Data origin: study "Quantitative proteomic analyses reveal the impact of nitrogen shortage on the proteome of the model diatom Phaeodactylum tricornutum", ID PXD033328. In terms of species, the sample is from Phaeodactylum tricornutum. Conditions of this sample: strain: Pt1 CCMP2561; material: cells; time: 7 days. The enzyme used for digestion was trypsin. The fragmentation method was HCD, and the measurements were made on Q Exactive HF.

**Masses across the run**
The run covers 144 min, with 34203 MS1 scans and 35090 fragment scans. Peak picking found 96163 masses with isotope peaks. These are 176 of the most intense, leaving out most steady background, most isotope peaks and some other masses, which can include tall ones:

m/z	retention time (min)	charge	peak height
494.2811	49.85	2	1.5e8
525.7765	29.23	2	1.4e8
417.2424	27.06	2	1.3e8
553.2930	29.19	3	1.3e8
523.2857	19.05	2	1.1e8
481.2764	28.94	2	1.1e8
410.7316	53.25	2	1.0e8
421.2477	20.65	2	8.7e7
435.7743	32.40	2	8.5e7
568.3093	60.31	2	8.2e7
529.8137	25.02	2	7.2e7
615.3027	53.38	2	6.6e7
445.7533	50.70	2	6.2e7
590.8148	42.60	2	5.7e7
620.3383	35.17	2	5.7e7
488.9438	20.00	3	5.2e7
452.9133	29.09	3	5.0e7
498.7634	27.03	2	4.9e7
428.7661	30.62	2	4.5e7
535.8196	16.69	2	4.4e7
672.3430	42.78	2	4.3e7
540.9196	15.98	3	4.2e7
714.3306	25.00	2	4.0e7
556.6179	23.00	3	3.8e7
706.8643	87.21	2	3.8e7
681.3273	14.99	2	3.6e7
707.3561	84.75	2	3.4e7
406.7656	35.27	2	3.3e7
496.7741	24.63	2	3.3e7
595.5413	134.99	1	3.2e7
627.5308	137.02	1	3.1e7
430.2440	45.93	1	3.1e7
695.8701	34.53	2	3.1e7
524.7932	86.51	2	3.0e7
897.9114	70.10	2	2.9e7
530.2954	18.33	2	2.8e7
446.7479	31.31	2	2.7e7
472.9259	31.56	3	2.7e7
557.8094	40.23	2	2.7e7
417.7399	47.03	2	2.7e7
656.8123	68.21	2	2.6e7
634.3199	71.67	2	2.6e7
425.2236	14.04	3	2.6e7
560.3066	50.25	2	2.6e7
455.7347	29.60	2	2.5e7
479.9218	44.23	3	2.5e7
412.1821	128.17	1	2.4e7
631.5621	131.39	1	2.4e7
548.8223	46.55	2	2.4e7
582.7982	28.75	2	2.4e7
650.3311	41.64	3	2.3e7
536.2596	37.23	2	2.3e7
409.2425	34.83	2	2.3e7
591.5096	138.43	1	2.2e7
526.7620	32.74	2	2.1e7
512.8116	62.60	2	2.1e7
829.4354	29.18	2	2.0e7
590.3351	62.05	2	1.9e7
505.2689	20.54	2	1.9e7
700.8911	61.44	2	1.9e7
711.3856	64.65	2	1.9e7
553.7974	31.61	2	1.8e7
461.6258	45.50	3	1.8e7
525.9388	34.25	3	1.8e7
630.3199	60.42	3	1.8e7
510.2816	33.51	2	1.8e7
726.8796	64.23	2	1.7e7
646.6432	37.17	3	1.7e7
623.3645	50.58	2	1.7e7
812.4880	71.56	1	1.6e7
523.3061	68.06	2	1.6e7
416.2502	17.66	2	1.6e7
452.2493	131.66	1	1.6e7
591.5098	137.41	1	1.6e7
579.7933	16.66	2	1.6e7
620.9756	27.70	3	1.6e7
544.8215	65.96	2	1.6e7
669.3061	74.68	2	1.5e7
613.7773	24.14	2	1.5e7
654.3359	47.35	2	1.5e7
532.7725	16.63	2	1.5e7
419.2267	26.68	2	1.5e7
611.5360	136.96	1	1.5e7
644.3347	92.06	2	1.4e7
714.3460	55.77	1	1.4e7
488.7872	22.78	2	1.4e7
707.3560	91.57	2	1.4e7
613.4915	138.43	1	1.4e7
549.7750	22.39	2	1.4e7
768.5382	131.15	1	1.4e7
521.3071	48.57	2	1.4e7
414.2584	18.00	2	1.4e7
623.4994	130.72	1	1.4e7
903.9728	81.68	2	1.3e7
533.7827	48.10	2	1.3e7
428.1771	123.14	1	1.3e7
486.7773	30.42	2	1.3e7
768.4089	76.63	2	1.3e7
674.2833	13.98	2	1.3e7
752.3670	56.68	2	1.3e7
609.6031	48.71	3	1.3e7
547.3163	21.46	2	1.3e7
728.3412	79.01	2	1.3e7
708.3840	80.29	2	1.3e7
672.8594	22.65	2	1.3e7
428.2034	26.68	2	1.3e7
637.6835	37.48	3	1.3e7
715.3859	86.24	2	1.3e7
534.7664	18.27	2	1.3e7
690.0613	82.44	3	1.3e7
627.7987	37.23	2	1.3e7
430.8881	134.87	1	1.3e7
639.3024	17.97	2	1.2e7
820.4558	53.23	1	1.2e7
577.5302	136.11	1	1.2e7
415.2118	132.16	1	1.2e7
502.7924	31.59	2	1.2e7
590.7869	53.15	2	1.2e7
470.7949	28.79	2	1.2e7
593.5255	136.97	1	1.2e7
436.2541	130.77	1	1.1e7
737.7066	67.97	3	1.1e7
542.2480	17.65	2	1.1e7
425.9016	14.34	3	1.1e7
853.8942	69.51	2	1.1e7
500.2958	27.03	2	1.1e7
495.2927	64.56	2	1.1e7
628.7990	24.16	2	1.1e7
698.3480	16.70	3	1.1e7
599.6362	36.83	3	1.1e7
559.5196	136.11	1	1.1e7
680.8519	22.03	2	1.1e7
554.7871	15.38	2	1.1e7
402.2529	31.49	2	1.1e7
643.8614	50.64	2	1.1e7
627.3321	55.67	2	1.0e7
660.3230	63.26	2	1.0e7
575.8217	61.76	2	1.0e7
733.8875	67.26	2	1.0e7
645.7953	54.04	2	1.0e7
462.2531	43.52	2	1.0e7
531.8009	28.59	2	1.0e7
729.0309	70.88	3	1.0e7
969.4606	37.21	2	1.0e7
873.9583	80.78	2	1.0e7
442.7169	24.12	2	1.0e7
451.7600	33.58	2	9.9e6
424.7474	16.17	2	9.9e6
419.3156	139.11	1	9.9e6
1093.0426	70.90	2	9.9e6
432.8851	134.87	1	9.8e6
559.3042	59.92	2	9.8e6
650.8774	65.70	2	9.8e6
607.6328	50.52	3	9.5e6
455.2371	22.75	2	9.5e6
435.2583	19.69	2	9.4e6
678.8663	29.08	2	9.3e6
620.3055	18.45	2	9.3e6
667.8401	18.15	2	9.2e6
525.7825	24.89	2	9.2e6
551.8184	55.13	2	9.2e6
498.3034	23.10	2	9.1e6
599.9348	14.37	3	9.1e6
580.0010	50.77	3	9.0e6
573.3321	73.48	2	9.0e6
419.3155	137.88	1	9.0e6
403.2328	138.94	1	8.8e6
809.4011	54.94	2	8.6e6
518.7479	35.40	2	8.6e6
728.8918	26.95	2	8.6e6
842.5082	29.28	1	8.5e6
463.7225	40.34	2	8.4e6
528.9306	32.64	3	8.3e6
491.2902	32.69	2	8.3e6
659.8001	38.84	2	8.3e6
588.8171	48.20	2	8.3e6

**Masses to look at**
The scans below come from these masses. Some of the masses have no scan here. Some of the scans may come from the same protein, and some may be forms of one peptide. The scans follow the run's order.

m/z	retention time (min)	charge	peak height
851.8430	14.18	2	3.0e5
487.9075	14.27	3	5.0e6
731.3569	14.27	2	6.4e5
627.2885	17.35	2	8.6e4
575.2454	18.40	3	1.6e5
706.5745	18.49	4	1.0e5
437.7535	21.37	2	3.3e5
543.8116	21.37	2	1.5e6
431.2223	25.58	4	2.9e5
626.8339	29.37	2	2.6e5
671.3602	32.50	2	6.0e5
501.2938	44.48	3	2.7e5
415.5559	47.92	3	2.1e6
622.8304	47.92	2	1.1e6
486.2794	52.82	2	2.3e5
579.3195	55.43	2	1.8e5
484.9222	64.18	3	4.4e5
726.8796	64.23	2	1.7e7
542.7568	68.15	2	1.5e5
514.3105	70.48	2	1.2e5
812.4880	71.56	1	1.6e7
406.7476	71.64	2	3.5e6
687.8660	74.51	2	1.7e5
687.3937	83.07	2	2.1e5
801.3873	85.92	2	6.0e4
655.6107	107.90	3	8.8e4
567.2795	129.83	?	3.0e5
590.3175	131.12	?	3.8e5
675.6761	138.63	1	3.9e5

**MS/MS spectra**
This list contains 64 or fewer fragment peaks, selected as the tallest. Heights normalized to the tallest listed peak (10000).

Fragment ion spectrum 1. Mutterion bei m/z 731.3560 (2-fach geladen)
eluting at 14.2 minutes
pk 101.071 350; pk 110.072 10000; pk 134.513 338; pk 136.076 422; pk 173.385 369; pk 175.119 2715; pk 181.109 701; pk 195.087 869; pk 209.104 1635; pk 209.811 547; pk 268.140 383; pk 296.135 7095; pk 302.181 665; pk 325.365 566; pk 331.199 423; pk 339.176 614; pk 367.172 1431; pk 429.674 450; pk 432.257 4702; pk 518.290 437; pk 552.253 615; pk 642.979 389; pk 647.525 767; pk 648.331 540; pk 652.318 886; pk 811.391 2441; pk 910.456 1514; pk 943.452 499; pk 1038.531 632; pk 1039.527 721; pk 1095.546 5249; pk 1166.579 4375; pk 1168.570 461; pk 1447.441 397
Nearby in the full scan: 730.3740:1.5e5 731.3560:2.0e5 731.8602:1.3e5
Interpretation: TGHAGQVYTDSAVR
Certainty: almost certain
From: 40S ribosomal protein S3 (PTTT1_LOCUS48899, A0A8J9X6S6)
Assigned peaks:
m/z 175.119: y1
m/z 432.257: y4
m/z 648.331: y6
m/z 811.391: y7
m/z 910.456: y8
m/z 1038.531: y9
m/z 1095.546: y10
m/z 1166.579: y11
m/z 652.318: y12 2+
m/z 296.135: b3
m/z 367.172: b4
m/z 552.253: b6
m/z 268.140: a3
m/z 339.176: a4
m/z 181.109: internal-HA-CO
m/z 195.087: internal-GH
m/z 209.104: internal-HA
m/z 101.071: immonium Q
m/z 110.072: immonium H
m/z 136.076: immonium Y
m/z 1039.527: y9 isotope

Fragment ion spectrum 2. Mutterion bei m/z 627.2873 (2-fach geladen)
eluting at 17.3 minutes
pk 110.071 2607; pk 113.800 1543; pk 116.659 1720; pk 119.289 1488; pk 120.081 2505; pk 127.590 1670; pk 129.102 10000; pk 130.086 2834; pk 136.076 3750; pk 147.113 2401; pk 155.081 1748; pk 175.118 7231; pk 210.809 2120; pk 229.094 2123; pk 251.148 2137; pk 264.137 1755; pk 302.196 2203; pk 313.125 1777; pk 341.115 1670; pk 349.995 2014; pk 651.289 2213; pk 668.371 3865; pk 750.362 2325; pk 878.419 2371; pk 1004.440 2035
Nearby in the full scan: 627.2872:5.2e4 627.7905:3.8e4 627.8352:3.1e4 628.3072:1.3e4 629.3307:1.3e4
Interpretation: NNFQVTC(cam)SQR
Certainty: highly likely
From: Uncharacterized protein (PTTT1_LOCUS10955, A0A8J9X4E1)
Assigned peaks:
m/z 175.118: y1
m/z 651.289: y5
m/z 750.362: y6
m/z 878.419: y7
m/z 229.094: b2
m/z 120.081: immonium F

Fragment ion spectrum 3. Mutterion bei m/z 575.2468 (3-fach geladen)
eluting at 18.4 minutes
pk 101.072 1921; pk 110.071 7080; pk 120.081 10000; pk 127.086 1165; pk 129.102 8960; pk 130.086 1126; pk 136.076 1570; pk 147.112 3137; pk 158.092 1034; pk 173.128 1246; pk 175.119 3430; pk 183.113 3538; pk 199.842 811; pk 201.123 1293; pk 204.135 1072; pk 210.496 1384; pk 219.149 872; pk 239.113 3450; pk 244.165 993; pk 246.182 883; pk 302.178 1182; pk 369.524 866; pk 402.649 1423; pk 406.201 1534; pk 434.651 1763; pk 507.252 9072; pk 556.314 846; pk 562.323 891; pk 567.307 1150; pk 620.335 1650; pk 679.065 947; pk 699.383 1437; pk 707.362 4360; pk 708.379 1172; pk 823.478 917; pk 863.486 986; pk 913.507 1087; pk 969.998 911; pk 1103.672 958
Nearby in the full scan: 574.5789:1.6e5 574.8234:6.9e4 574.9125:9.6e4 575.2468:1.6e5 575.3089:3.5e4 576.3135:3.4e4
Interpretation: THHDDM(ox)DFSITSSGR isolated at M+2
Certainty: almost certain
From: CCT domain-containing protein (PTTT1_LOCUS45202, A0A8J9X670)
Assigned peaks:
m/z 175.119: y1
m/z 406.201: y4
m/z 507.252: y5
m/z 620.335: y6
m/z 707.362: y7
m/z 239.113: b2
m/z 434.651: b7 2+
m/z 158.092: y1-NH3
m/z 173.128: internal-SI-CO
m/z 183.113: internal-SI-H2O
m/z 201.123: internal-SI
m/z 110.071: immonium H
m/z 120.081: immonium F

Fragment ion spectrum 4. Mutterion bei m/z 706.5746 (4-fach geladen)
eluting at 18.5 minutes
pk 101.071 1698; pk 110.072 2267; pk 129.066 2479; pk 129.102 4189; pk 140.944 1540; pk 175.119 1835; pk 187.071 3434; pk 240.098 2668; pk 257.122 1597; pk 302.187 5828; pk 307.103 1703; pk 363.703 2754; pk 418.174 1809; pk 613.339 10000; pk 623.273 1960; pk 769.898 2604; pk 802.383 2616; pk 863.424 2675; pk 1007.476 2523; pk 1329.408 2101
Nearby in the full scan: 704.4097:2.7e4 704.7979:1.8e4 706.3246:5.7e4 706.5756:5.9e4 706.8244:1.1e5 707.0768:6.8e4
Interpretation: QQQQQAVEEEQM(ox)EEEHVPGSGRPR isolated at M+1
Certainty: about even
From: CCT domain-containing protein (PTTT1_LOCUS45202, A0A8J9X670), if the peptide is right
Assigned peaks:
m/z 175.119: y1
m/z 363.703: y7 2+
m/z 257.122: b2
m/z 240.098: b2-NH3
m/z 101.071: a1
m/z 110.072: immonium H

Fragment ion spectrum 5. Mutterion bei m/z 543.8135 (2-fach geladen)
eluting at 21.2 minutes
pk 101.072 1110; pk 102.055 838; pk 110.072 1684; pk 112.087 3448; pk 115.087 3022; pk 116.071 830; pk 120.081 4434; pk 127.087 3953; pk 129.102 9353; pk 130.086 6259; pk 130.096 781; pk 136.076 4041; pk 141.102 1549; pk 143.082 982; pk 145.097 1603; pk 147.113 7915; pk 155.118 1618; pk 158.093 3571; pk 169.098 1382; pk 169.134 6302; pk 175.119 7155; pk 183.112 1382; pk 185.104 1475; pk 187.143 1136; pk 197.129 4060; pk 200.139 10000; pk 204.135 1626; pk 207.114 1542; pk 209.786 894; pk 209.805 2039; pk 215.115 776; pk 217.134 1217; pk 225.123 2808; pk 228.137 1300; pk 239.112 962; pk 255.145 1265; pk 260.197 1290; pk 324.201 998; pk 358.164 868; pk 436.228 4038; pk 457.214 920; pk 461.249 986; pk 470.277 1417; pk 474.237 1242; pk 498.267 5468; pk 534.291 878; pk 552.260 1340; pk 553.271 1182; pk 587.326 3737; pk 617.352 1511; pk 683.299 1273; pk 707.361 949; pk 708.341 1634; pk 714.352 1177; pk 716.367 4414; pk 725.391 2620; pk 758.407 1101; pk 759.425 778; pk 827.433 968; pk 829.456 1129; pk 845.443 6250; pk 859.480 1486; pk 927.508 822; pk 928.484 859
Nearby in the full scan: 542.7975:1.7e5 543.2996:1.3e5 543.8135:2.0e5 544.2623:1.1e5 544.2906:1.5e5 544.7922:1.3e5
Interpretation: NLNKDELLK
Certainty: almost certain
From: 60S ribosomal protein L35 (PTTT1_LOCUS55209, A0A8J9SYQ6)
Assigned peaks:
m/z 147.113: y1
m/z 260.197: y2
m/z 617.352: y5
m/z 859.480: y7
m/z 228.137: b2
m/z 470.277: b4
m/z 714.352: b6
m/z 827.433: b7
m/z 129.102: y1-H2O
m/z 130.086: y1-NH3
m/z 200.139: a2
m/z 358.164: internal-DEL
m/z 102.055: immonium E

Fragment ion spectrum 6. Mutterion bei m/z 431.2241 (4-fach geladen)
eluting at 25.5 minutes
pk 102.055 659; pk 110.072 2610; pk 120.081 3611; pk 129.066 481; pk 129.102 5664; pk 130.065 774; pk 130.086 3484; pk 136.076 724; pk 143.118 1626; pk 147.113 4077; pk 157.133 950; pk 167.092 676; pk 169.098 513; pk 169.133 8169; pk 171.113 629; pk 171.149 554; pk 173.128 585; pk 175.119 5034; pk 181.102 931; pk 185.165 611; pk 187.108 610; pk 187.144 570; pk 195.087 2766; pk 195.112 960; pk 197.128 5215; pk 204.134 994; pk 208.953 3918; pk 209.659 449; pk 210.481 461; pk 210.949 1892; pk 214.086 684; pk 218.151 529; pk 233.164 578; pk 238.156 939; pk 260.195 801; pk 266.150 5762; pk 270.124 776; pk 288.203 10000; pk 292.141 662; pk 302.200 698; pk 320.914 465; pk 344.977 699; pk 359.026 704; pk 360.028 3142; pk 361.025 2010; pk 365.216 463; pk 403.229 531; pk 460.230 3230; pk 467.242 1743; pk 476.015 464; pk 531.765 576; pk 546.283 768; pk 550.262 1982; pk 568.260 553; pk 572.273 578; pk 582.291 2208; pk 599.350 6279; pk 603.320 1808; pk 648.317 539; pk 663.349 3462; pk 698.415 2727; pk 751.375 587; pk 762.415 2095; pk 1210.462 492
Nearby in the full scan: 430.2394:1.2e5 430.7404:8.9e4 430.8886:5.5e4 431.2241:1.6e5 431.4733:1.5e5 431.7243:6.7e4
Interpretation: TTTTASPTMPNVM(ox)IIK
Certainty: less likely
Could also be: TTTTASPTM(ox)PNVMIIK, less likely; QDRFLHWFARM(ox)AK, less likely
From: Coatomer gamma subunit appendage Ig-like subdomain domain-containing protein (PTTT1_LOCUS8588, A0A8J9SXD6), if the peptide is right
Assigned peaks (best match):
m/z 147.113: y1
m/z 260.195: y2
m/z 187.144: y3 2+
m/z 129.102: y1-H2O
m/z 130.086: y1-NH3

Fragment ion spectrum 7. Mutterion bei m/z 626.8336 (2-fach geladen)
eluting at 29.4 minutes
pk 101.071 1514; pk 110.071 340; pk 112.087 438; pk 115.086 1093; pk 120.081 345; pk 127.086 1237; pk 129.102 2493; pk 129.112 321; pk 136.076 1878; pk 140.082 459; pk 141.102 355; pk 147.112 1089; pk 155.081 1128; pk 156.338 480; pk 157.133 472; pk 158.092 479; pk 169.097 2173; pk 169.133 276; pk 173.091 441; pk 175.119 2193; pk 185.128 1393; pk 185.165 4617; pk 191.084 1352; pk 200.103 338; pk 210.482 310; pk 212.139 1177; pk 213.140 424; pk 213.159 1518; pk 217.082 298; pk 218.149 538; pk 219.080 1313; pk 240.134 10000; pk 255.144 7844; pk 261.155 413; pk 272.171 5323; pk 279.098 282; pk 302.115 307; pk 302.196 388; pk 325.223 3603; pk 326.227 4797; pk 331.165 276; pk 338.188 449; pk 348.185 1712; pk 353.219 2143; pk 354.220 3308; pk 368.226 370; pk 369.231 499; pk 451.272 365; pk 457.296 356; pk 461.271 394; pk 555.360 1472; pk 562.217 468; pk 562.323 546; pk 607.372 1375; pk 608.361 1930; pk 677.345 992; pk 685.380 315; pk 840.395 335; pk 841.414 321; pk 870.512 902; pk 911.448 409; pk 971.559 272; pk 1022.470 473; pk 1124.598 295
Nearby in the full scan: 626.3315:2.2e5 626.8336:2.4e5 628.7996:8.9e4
Interpretation: LVQAYDTLSNK isolated at M+1
Certainty: almost certain
From: CMP/dCMP-type deaminase domain-containing protein (PHATRDRAFT_49782, B7GBV8)
Assigned peaks:
m/z 147.112: y1
m/z 261.155: y2
m/z 348.185: y3
m/z 461.271: y4
m/z 562.323: y5
m/z 677.345: y6
m/z 911.448: y8
m/z 213.159: b2
m/z 129.102: y1-H2O
m/z 331.165: y3-NH3
m/z 1022.470: y9-NH3
m/z 185.165: a2
m/z 101.071: immonium Q
m/z 136.076: immonium Y

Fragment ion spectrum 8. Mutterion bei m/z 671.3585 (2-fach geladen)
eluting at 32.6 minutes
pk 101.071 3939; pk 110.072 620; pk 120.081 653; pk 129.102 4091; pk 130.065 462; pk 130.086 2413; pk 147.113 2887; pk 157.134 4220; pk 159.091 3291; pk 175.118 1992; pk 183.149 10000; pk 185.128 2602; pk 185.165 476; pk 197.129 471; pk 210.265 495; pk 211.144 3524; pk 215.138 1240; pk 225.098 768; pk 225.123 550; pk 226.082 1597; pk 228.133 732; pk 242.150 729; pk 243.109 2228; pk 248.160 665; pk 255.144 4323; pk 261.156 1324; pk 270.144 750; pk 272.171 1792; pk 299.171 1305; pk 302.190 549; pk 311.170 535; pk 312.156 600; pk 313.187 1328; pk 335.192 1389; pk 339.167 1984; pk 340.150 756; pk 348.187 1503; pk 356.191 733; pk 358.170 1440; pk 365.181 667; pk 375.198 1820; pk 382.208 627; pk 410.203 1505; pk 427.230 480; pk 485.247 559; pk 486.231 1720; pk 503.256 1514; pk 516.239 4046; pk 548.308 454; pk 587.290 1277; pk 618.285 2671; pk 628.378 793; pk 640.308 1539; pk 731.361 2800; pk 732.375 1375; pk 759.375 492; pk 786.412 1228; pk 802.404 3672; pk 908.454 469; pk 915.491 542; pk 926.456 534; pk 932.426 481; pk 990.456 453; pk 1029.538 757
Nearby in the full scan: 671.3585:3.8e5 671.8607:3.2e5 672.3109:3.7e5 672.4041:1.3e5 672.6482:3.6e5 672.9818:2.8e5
Interpretation: ALQNLALDQNNK
Certainty: almost certain
From: Uncharacterized protein (PTTT1_LOCUS31355, A0A8J9X3Y5)
Assigned peaks:
m/z 147.113: y1
m/z 261.156: y2
m/z 375.198: y3
m/z 503.256: y4
m/z 618.285: y5
m/z 731.361: y6
m/z 802.404: y7
m/z 915.491: y8
m/z 1029.538: y9
m/z 185.128: b2
m/z 313.187: b3
m/z 427.230: b4
m/z 129.102: y1-H2O
m/z 130.086: y1-NH3
m/z 358.170: y3-NH3
m/z 485.247: y4-H2O
m/z 486.231: y4-NH3
m/z 410.203: b4-NH3
m/z 157.134: a2
m/z 299.171: internal-NLA
m/z 356.191: internal-LQN
m/z 101.071: immonium Q

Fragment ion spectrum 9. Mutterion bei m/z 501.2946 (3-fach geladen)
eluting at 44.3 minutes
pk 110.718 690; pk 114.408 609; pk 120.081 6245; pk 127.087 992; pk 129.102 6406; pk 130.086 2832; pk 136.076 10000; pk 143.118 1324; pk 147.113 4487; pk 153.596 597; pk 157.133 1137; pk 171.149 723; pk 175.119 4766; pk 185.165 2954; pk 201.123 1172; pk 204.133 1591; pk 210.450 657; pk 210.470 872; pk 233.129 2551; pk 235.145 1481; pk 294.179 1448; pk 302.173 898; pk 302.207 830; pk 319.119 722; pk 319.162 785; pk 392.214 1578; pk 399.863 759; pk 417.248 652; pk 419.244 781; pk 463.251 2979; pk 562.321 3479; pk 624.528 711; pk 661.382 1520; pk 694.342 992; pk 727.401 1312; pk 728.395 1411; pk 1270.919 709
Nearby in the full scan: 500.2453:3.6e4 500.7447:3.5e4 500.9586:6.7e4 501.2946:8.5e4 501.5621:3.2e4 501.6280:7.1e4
Interpretation: VKEEGIAIVVASTGK isolated at M+1
Certainty: almost certain
From: Uncharacterized protein (PHATRDRAFT_45569, B7FY44)
Assigned peaks:
m/z 147.113: y1
m/z 204.133: y2
m/z 392.214: y4
m/z 463.251: y5
m/z 562.321: y6
m/z 661.382: y7
m/z 727.401: b7
m/z 129.102: y1-H2O
m/z 130.086: y1-NH3

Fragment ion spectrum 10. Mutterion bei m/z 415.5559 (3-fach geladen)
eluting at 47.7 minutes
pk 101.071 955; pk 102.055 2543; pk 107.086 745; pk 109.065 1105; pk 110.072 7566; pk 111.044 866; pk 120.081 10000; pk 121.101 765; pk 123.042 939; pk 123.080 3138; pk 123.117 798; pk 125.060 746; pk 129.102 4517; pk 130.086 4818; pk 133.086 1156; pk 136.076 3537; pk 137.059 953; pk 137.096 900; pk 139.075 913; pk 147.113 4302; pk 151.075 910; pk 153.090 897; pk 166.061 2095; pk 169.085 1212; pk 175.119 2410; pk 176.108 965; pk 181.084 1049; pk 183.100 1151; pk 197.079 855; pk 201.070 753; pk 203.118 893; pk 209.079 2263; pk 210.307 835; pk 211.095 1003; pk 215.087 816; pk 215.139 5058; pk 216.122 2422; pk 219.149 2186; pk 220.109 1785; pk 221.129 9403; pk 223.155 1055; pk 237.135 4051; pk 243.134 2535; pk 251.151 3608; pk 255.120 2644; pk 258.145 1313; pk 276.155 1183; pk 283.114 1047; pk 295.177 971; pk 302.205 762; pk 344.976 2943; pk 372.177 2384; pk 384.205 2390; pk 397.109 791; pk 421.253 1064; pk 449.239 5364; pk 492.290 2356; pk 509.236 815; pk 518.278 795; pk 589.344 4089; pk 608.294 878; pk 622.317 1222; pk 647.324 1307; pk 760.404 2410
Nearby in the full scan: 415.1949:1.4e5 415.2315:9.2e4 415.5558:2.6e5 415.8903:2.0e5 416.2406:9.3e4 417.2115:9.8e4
Interpretation: TFVHLEELEK
Certainty: almost certain
From: Gamma carbonic anhydrase (PTTT1_LOCUS17455, A0A8J9T3R0)
Assigned peaks:
m/z 147.113: y1
m/z 276.155: y2
m/z 518.278: y4
m/z 647.324: y5
m/z 760.404: y6
m/z 449.239: y7 2+
m/z 129.102: y1-H2O
m/z 130.086: y1-NH3
m/z 258.145: y2-H2O
m/z 221.129: a2
m/z 372.177: internal-LEE
m/z 384.205: internal-FVH
m/z 509.236: internal-HLEE
m/z 102.055: immonium E
m/z 110.072: immonium H
m/z 120.081: immonium F

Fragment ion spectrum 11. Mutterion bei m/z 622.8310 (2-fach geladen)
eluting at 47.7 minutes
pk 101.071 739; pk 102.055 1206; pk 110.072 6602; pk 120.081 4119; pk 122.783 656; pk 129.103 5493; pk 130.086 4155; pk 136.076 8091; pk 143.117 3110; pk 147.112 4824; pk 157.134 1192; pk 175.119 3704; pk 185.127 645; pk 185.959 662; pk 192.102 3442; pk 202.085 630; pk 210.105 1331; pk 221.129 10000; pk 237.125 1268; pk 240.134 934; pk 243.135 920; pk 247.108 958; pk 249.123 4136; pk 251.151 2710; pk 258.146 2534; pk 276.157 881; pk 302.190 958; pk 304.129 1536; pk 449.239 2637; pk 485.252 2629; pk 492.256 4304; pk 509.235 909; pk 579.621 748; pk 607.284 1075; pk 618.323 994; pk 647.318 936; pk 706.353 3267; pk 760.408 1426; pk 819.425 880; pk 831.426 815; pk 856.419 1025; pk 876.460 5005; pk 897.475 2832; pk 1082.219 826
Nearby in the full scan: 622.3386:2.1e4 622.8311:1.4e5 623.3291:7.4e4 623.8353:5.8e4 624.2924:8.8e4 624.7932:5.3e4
The same neutral mass as scan 10, at another charge and at about the same time. The peaks in common include that scan's y1, y2, y5, y6 and y7 2+.
Interpretation: TFVHLEELEK
Certainty: almost certain
From: Gamma carbonic anhydrase (PTTT1_LOCUS17455, A0A8J9T3R0)
Assigned peaks:
m/z 147.112: y1
m/z 276.157: y2
m/z 647.318: y5
m/z 760.408: y6
m/z 897.475: y7
m/z 449.239: y7 2+
m/z 249.123: b2
m/z 485.252: b4
m/z 856.419: b7
m/z 129.103: y1-H2O
m/z 130.086: y1-NH3
m/z 258.146: y2-H2O
m/z 221.129: a2
m/z 243.135: internal-LE
m/z 251.151: internal-HL
m/z 509.235: internal-HLEE
m/z 102.055: immonium E
m/z 110.072: immonium H
m/z 120.081: immonium F

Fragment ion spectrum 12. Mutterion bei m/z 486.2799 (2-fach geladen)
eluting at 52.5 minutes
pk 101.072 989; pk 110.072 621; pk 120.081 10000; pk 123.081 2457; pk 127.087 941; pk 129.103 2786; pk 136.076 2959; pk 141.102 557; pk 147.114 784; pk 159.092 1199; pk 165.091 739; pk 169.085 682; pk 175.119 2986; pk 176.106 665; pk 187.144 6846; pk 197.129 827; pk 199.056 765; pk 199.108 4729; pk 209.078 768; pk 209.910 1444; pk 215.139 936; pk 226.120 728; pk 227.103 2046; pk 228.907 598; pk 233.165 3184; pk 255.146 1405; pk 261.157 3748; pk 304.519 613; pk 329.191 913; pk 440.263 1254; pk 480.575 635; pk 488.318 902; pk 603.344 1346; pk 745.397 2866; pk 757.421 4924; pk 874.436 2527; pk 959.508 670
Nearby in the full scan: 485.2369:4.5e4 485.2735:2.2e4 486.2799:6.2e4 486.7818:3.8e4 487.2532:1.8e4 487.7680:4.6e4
Interpretation: TLGPDSLLR
Certainty: almost certain
From: Uncharacterized protein (PHATRDRAFT_44357, B7FTU6)
Assigned peaks:
m/z 175.119: y1
m/z 488.318: y4
m/z 603.344: y5
m/z 757.421: y7
m/z 215.139: b2
m/z 197.129: b2-H2O
m/z 187.144: a2

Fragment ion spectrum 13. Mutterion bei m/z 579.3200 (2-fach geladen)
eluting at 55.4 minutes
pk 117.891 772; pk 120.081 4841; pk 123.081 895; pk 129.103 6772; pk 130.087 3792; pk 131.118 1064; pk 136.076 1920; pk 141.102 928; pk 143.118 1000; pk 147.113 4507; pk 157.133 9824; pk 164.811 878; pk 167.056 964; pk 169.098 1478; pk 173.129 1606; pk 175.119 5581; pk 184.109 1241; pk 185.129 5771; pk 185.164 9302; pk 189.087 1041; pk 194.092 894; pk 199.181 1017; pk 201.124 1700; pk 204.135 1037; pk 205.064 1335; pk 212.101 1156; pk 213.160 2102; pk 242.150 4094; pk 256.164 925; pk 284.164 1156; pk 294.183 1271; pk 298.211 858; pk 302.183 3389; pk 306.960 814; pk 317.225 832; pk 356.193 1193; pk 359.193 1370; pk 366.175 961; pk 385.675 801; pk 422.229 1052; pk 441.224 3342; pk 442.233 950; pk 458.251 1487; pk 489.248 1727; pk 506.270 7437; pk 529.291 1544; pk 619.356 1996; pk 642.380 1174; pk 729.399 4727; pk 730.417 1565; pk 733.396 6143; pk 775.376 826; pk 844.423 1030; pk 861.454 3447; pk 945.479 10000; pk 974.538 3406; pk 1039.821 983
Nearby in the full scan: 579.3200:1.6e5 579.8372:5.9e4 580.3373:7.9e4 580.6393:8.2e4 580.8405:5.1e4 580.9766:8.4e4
Interpretation: LVSESIAPWR
Certainty: almost certain
From: Uncharacterized protein (PHATRDRAFT_45569, B7FY44)
Assigned peaks:
m/z 175.119: y1
m/z 458.251: y3
m/z 529.291: y4
m/z 642.380: y5
m/z 729.399: y6
m/z 945.479: y8
m/z 213.160: b2
m/z 441.224: y3-NH3
m/z 185.164: a2
Likely also present: AILQNLPAYR, 2+, precursor 579.84. Ions: b2 185.129, b3 298.211, y4 506.270, y5 619.356, y6 733.396, y7 861.454, y8 974.538

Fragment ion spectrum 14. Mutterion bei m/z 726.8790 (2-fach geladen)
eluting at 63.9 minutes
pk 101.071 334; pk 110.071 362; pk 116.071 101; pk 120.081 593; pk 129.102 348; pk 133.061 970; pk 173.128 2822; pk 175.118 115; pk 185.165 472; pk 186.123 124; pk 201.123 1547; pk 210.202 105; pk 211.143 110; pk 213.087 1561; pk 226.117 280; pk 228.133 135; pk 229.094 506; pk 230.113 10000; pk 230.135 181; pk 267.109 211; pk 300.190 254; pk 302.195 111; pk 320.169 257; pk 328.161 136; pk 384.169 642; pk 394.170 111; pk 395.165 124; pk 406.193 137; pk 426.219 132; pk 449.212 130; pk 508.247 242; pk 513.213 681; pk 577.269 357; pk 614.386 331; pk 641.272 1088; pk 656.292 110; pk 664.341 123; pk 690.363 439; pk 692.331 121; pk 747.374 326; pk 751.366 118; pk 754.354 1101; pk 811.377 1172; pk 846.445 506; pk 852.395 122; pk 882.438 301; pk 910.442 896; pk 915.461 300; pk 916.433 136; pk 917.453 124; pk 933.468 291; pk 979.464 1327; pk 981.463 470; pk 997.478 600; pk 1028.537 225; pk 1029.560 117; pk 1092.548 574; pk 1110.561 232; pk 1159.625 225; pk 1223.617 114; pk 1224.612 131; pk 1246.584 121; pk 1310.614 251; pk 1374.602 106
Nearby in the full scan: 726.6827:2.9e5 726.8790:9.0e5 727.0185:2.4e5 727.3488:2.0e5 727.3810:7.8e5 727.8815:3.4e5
Interpretation: M(ox)VHEQLGVSLIPN
Certainty: almost certain
From: Fucoxanthin-chlorophyll a-c binding protein E, chloroplastic (FCPE, Q41093)
Assigned peaks:
m/z 133.061: y1
m/z 230.113: y2
m/z 384.169: b3
m/z 513.213: b4
m/z 641.272: b5
m/z 754.354: b6
m/z 811.377: b7
m/z 406.193: b7 2+
m/z 910.442: b8
m/z 997.478: b9
m/z 1110.561: b10
m/z 213.087: y2-NH3
m/z 320.169: b3-CH4SO
m/z 449.212: b4-CH4SO
m/z 577.269: b5-CH4SO
m/z 747.374: b7-CH4SO
m/z 846.445: b8-CH4SO
m/z 979.464: b9-H2O
m/z 1092.548: b10-H2O
m/z 173.128: internal-SL-CO
m/z 201.123: internal-SL
m/z 211.143: internal-IP
m/z 267.109: internal-HE
m/z 300.190: internal-VSL
m/z 395.165: internal-HEQ
m/z 101.071: immonium Q
m/z 110.071: immonium H

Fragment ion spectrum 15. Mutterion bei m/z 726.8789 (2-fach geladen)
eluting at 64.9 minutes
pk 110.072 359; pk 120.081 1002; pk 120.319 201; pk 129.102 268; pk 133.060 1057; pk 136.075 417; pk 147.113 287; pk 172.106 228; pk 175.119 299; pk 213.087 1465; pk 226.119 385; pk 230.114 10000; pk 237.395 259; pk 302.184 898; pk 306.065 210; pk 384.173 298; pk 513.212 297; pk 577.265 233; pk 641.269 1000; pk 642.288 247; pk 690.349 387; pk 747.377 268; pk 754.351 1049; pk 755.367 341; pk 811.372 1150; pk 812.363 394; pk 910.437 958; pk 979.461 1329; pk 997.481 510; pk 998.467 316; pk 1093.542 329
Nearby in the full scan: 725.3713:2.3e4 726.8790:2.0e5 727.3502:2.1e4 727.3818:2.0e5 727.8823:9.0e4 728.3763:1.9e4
Same precursor as scan 14. Shared peaks include that scan's b4, b5, b6, b7, b8, b9, y1 and y2.
Interpretation: M(ox)VHEQLGVSLIPN
Certainty: almost certain
From: Fucoxanthin-chlorophyll a-c binding protein E, chloroplastic (FCPE, Q41093)
Assigned peaks:
m/z 133.060: y1
m/z 230.114: y2
m/z 384.173: b3
m/z 513.212: b4
m/z 641.269: b5
m/z 754.351: b6
m/z 811.372: b7
m/z 910.437: b8
m/z 997.481: b9
m/z 213.087: y2-NH3
m/z 747.377: b7-CH4SO
m/z 979.461: b9-H2O
m/z 1093.542: b10-NH3
m/z 110.072: immonium H

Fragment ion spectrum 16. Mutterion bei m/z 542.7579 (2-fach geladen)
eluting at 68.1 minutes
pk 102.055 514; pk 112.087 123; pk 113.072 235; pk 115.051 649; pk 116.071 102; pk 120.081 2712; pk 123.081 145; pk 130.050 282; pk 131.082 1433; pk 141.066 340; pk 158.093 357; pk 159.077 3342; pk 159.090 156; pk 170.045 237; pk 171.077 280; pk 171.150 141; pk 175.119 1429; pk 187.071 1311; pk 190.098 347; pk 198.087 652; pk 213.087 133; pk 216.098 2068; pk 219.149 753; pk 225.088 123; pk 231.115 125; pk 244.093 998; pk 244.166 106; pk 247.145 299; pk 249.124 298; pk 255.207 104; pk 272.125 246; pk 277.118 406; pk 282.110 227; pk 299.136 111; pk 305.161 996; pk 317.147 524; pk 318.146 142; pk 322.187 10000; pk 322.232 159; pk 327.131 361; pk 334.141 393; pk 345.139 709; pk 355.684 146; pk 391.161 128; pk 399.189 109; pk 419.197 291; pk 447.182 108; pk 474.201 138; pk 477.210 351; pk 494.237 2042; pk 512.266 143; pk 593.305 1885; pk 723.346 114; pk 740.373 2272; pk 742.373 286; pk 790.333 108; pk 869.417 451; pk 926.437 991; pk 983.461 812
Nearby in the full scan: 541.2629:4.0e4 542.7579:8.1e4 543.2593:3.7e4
Interpretation: TGGEFVGDFR
Certainty: almost certain
From: Fucoxanthin-chlorophyll a-c binding protein E, chloroplastic (FCPE, Q41093) (or a close relative)
Assigned peaks:
m/z 175.119: y1
m/z 322.187: y2
m/z 494.237: y4
m/z 593.305: y5
m/z 740.373: y6
m/z 869.417: y7
m/z 926.437: y8
m/z 983.461: y9
m/z 159.077: b2
m/z 216.098: b3
m/z 345.139: b4
m/z 158.093: y1-NH3
m/z 305.161: y2-NH3
m/z 477.210: y4-NH3
m/z 723.346: y6-NH3
m/z 141.066: b2-H2O
m/z 198.087: b3-H2O
m/z 327.131: b4-H2O
m/z 474.201: b5-H2O
m/z 131.082: a2
m/z 317.147: a4
m/z 115.051: internal-GG
m/z 187.071: internal-GE
m/z 219.149: internal-FV-CO
m/z 244.093: internal-GGE
m/z 247.145: internal-FV
m/z 249.124: internal-EF-CO
m/z 272.125: internal-VGD
m/z 277.118: internal-EF
m/z 334.141: internal-GEF
m/z 391.161: internal-GGEF
m/z 102.055: immonium E
m/z 112.087: immonium R-NH3
m/z 120.081: immonium F

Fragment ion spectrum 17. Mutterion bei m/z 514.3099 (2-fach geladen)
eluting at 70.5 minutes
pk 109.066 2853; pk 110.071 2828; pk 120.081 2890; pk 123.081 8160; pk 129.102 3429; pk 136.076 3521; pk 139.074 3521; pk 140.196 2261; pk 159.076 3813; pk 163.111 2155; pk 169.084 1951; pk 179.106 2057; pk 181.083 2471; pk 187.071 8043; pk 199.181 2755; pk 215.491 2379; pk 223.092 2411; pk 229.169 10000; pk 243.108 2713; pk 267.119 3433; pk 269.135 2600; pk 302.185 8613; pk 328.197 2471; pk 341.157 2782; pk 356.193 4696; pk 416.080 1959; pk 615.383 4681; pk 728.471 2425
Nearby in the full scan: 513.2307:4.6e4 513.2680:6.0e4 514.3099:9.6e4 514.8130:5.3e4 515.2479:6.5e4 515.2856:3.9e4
Interpretation: DALIGANLLK
Certainty: highly likely
From: Uncharacterized protein (PHATRDRAFT_45569, B7FY44)
Assigned peaks:
m/z 615.383: y6
m/z 728.471: y7
m/z 187.071: b2
m/z 129.102: y1-H2O
m/z 159.076: a2

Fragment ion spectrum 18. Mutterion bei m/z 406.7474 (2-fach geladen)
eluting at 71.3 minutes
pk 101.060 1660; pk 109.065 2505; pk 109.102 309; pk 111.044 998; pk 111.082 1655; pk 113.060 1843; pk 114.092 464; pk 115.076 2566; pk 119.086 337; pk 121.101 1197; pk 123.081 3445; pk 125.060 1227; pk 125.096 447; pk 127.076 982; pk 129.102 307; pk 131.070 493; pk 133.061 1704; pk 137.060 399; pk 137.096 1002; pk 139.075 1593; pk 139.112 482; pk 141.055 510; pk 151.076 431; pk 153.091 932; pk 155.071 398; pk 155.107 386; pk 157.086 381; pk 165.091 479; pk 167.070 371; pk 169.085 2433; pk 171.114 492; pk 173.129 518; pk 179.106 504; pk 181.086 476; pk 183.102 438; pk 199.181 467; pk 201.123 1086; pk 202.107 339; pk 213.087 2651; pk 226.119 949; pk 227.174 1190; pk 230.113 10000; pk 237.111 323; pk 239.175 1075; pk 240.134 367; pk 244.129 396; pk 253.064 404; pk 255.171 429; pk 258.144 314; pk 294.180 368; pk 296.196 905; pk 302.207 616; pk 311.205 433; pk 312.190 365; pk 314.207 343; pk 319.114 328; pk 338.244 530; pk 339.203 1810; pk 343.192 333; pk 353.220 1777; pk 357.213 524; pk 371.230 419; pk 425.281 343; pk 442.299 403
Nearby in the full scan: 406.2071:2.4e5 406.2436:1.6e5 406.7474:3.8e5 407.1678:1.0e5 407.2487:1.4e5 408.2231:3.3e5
Relative to scan 15, this peptide measures about 640.26 Da lighter. The peaks in common include scan 15's y1 and y2. Shifted by that mass: scan 15's b7 to 171.114 (b2 here), b9 to 357.213 (b4 here).
Interpretation: LGVSLIPN
Certainty: almost certain
From: Fucoxanthin-chlorophyll a-c binding protein E, chloroplastic (FCPE, Q41093) (or a close relative)
Assigned peaks:
m/z 133.061: y1
m/z 230.113: y2
m/z 343.192: y3
m/z 171.114: b2
m/z 357.213: b4
m/z 213.087: y2-NH3
m/z 339.203: b4-H2O
m/z 226.119: internal-GVS-H2O
m/z 244.129: internal-GVS
m/z 296.196: internal-SLI-H2O
m/z 314.207: internal-SLI

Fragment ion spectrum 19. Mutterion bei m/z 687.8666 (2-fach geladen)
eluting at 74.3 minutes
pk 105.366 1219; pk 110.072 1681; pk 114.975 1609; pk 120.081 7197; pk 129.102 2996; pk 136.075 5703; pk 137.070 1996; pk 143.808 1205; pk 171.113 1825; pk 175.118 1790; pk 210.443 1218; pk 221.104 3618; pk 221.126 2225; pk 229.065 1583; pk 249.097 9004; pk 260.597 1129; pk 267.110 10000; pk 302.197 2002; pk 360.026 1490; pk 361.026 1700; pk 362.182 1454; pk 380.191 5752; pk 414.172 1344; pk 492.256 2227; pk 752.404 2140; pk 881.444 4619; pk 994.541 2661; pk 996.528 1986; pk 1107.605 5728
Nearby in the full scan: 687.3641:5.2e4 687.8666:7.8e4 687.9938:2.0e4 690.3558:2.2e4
Interpretation: EHILEFLPYGR isolated at M+1
Certainty: almost certain
From: Gamma carbonic anhydrase (PTTT1_LOCUS17455, A0A8J9T3R0)
Assigned peaks:
m/z 175.118: y1
m/z 492.256: y4
m/z 752.404: y6
m/z 881.444: y7
m/z 994.541: y8
m/z 1107.605: y9
m/z 267.110: b2
m/z 380.191: b3
m/z 249.097: b2-H2O
m/z 362.182: b3-H2O
m/z 110.072: immonium H
m/z 120.081: immonium F
m/z 136.075: immonium Y

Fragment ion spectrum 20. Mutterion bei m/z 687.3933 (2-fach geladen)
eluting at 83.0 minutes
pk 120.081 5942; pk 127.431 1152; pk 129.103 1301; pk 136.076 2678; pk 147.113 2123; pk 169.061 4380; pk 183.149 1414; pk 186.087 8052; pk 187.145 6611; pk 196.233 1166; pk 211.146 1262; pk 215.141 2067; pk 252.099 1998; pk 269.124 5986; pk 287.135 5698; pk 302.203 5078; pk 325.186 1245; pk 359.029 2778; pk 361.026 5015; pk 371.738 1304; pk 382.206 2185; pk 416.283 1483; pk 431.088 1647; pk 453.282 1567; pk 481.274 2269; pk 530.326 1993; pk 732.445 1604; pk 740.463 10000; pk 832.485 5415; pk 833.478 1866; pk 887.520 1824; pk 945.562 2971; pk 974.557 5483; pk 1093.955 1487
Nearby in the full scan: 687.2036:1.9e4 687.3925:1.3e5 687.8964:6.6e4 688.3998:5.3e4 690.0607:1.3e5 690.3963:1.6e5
Interpretation: GQTISFPLNGVIK
Certainty: almost certain
From: peptidylprolyl isomerase (PTTT1_LOCUS11318, A0A8J9S2L4)
Assigned peaks:
m/z 147.113: y1
m/z 416.283: y4
m/z 530.326: y5
m/z 740.463: y7
m/z 887.520: y8
m/z 974.557: y9
m/z 186.087: b2
m/z 287.135: b3
m/z 129.103: y1-H2O
m/z 169.061: b2-NH3
m/z 269.124: b3-H2O
m/z 382.206: b4-H2O
m/z 325.186: internal-PLN
m/z 481.274: internal-PLNGV
m/z 120.081: immonium F

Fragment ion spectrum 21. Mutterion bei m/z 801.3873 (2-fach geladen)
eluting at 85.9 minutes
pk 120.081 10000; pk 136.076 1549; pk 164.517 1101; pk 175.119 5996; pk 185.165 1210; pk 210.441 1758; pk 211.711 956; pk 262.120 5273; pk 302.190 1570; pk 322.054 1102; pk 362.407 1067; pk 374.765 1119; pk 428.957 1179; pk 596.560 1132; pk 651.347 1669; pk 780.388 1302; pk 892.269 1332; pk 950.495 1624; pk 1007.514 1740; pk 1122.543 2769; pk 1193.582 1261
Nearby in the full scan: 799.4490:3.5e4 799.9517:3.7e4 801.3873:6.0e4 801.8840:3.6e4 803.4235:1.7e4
Interpretation: FNFADGAVELYAER
Certainty: almost certain
From: 40S ribosomal protein S3 (PTTT1_LOCUS48899, A0A8J9X6S6)
Assigned peaks:
m/z 175.119: y1
m/z 651.347: y5
m/z 780.388: y6
m/z 950.495: y8
m/z 1007.514: y9
m/z 1122.543: y10
m/z 1193.582: y11
m/z 262.120: b2
m/z 120.081: immonium F
m/z 136.076: immonium Y

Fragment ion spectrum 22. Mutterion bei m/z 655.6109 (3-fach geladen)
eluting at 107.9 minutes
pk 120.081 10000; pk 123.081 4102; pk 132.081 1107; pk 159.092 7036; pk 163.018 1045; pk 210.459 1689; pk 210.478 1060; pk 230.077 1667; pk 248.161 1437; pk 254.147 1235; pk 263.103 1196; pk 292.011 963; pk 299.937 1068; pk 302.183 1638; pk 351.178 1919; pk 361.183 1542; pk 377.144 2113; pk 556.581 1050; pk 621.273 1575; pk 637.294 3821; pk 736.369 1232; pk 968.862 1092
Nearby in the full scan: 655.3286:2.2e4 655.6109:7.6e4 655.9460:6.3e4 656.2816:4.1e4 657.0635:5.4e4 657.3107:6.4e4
Interpretation: NDFIDFGWDSFDEETK
Certainty: highly likely
From: Fucoxanthin-chlorophyll a-c binding protein E, chloroplastic (FCPE, Q41093)
Assigned peaks:
m/z 248.161: y2
m/z 621.273: y5
m/z 230.077: b2
m/z 377.144: b3
m/z 263.103: internal-DF
m/z 120.081: immonium F
m/z 159.092: immonium W

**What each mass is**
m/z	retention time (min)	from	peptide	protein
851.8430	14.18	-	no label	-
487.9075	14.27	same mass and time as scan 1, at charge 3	TGHAGQVYTDSAVR	40S ribosomal protein S3 (A0A8J9X6S6)
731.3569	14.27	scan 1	TGHAGQVYTDSAVR	40S ribosomal protein S3 (A0A8J9X6S6)
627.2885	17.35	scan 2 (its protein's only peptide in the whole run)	NNFQVTC(cam)SQR	Uncharacterized protein (A0A8J9X4E1) (rests on one peptide)
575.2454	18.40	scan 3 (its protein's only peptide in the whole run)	THHDDM(ox)DFSITSSGR isolated at M+2	CCT domain-containing protein (A0A8J9X670) (rests on one peptide)
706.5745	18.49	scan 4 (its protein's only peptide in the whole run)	QQQQQAVEEEQM(ox)EEEHVPGSGRPR isolated at M+1 (uncertain)	CCT domain-containing protein (A0A8J9X670), if the peptide is right (rests on one peptide)
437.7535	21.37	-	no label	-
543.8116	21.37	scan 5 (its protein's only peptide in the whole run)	NLNKDELLK	60S ribosomal protein L35 (A0A8J9SYQ6) (rests on one peptide)
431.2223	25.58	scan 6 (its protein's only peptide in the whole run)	TTTTASPTMPNVM(ox)IIK (only a guess)	Coatomer gamma subunit appendage Ig-like subdomain domain-containing protein (A0A8J9SXD6), if the peptide is right (rests on one peptide)
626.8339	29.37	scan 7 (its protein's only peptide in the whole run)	LVQAYDTLSNK isolated at M+1	CMP/dCMP-type deaminase domain-containing protein (B7GBV8) (rests on one peptide)
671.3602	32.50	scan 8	ALQNLALDQNNK	Uncharacterized protein (A0A8J9X3Y5)
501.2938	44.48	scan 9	VKEEGIAIVVASTGK isolated at M+1	Uncharacterized protein (B7FY44)
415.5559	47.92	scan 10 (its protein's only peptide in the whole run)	TFVHLEELEK	Gamma carbonic anhydrase (A0A8J9T3R0) (rests on one peptide)
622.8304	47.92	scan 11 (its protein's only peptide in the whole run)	TFVHLEELEK	Gamma carbonic anhydrase (A0A8J9T3R0) (rests on one peptide)
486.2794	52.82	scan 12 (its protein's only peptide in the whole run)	TLGPDSLLR	Uncharacterized protein (B7FTU6) (rests on one peptide)
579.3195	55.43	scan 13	LVSESIAPWR	Uncharacterized protein (B7FY44)
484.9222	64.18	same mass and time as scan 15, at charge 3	M(ox)VHEQLGVSLIPN	FCPE
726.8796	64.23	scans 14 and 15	M(ox)VHEQLGVSLIPN	FCPE
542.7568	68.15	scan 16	TGGEFVGDFR	FCPE (or a close relative)
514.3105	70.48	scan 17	DALIGANLLK	Uncharacterized protein (B7FY44)
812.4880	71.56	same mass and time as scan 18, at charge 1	LGVSLIPN	FCPE (or a close relative)
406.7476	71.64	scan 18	LGVSLIPN	FCPE (or a close relative)
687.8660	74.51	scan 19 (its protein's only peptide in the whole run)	EHILEFLPYGR isolated at M+1	Gamma carbonic anhydrase (A0A8J9T3R0) (rests on one peptide)
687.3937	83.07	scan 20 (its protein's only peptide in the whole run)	GQTISFPLNGVIK	peptidylprolyl isomerase (A0A8J9S2L4) (rests on one peptide)
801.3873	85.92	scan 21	FNFADGAVELYAER	40S ribosomal protein S3 (A0A8J9X6S6)
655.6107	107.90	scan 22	NDFIDFGWDSFDEETK	FCPE
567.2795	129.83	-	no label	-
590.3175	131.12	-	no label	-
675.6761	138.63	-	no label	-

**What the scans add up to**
- Scans 1 and 21: 2 peptides of 40S ribosomal protein S3 (PTTT1_LOCUS48899, A0A8J9X6S6). These scans cover residues 73-86 and 156-169 of its 213 residues.
- Scans 9, 13 and 17: 3 peptides of Uncharacterized protein (PHATRDRAFT_45569, B7FY44). These scans cover residues 68-77, 217-226 and 295-309 of its 342 residues.
- Scans 10, 11 and 19: 2 peptides of Gamma carbonic anhydrase (PTTT1_LOCUS17455, A0A8J9T3R0). These scans cover residues 172-192 of its 201 residues.
- Scans 14, 15, 16, 18 and 22: 4 peptides of Fucoxanthin-chlorophyll a-c binding protein E, chloroplastic (FCPE, Q41093). These scans cover residues 138-163 and 185-197 of its 197 residues. 2 of the peptides could also come from a close relative.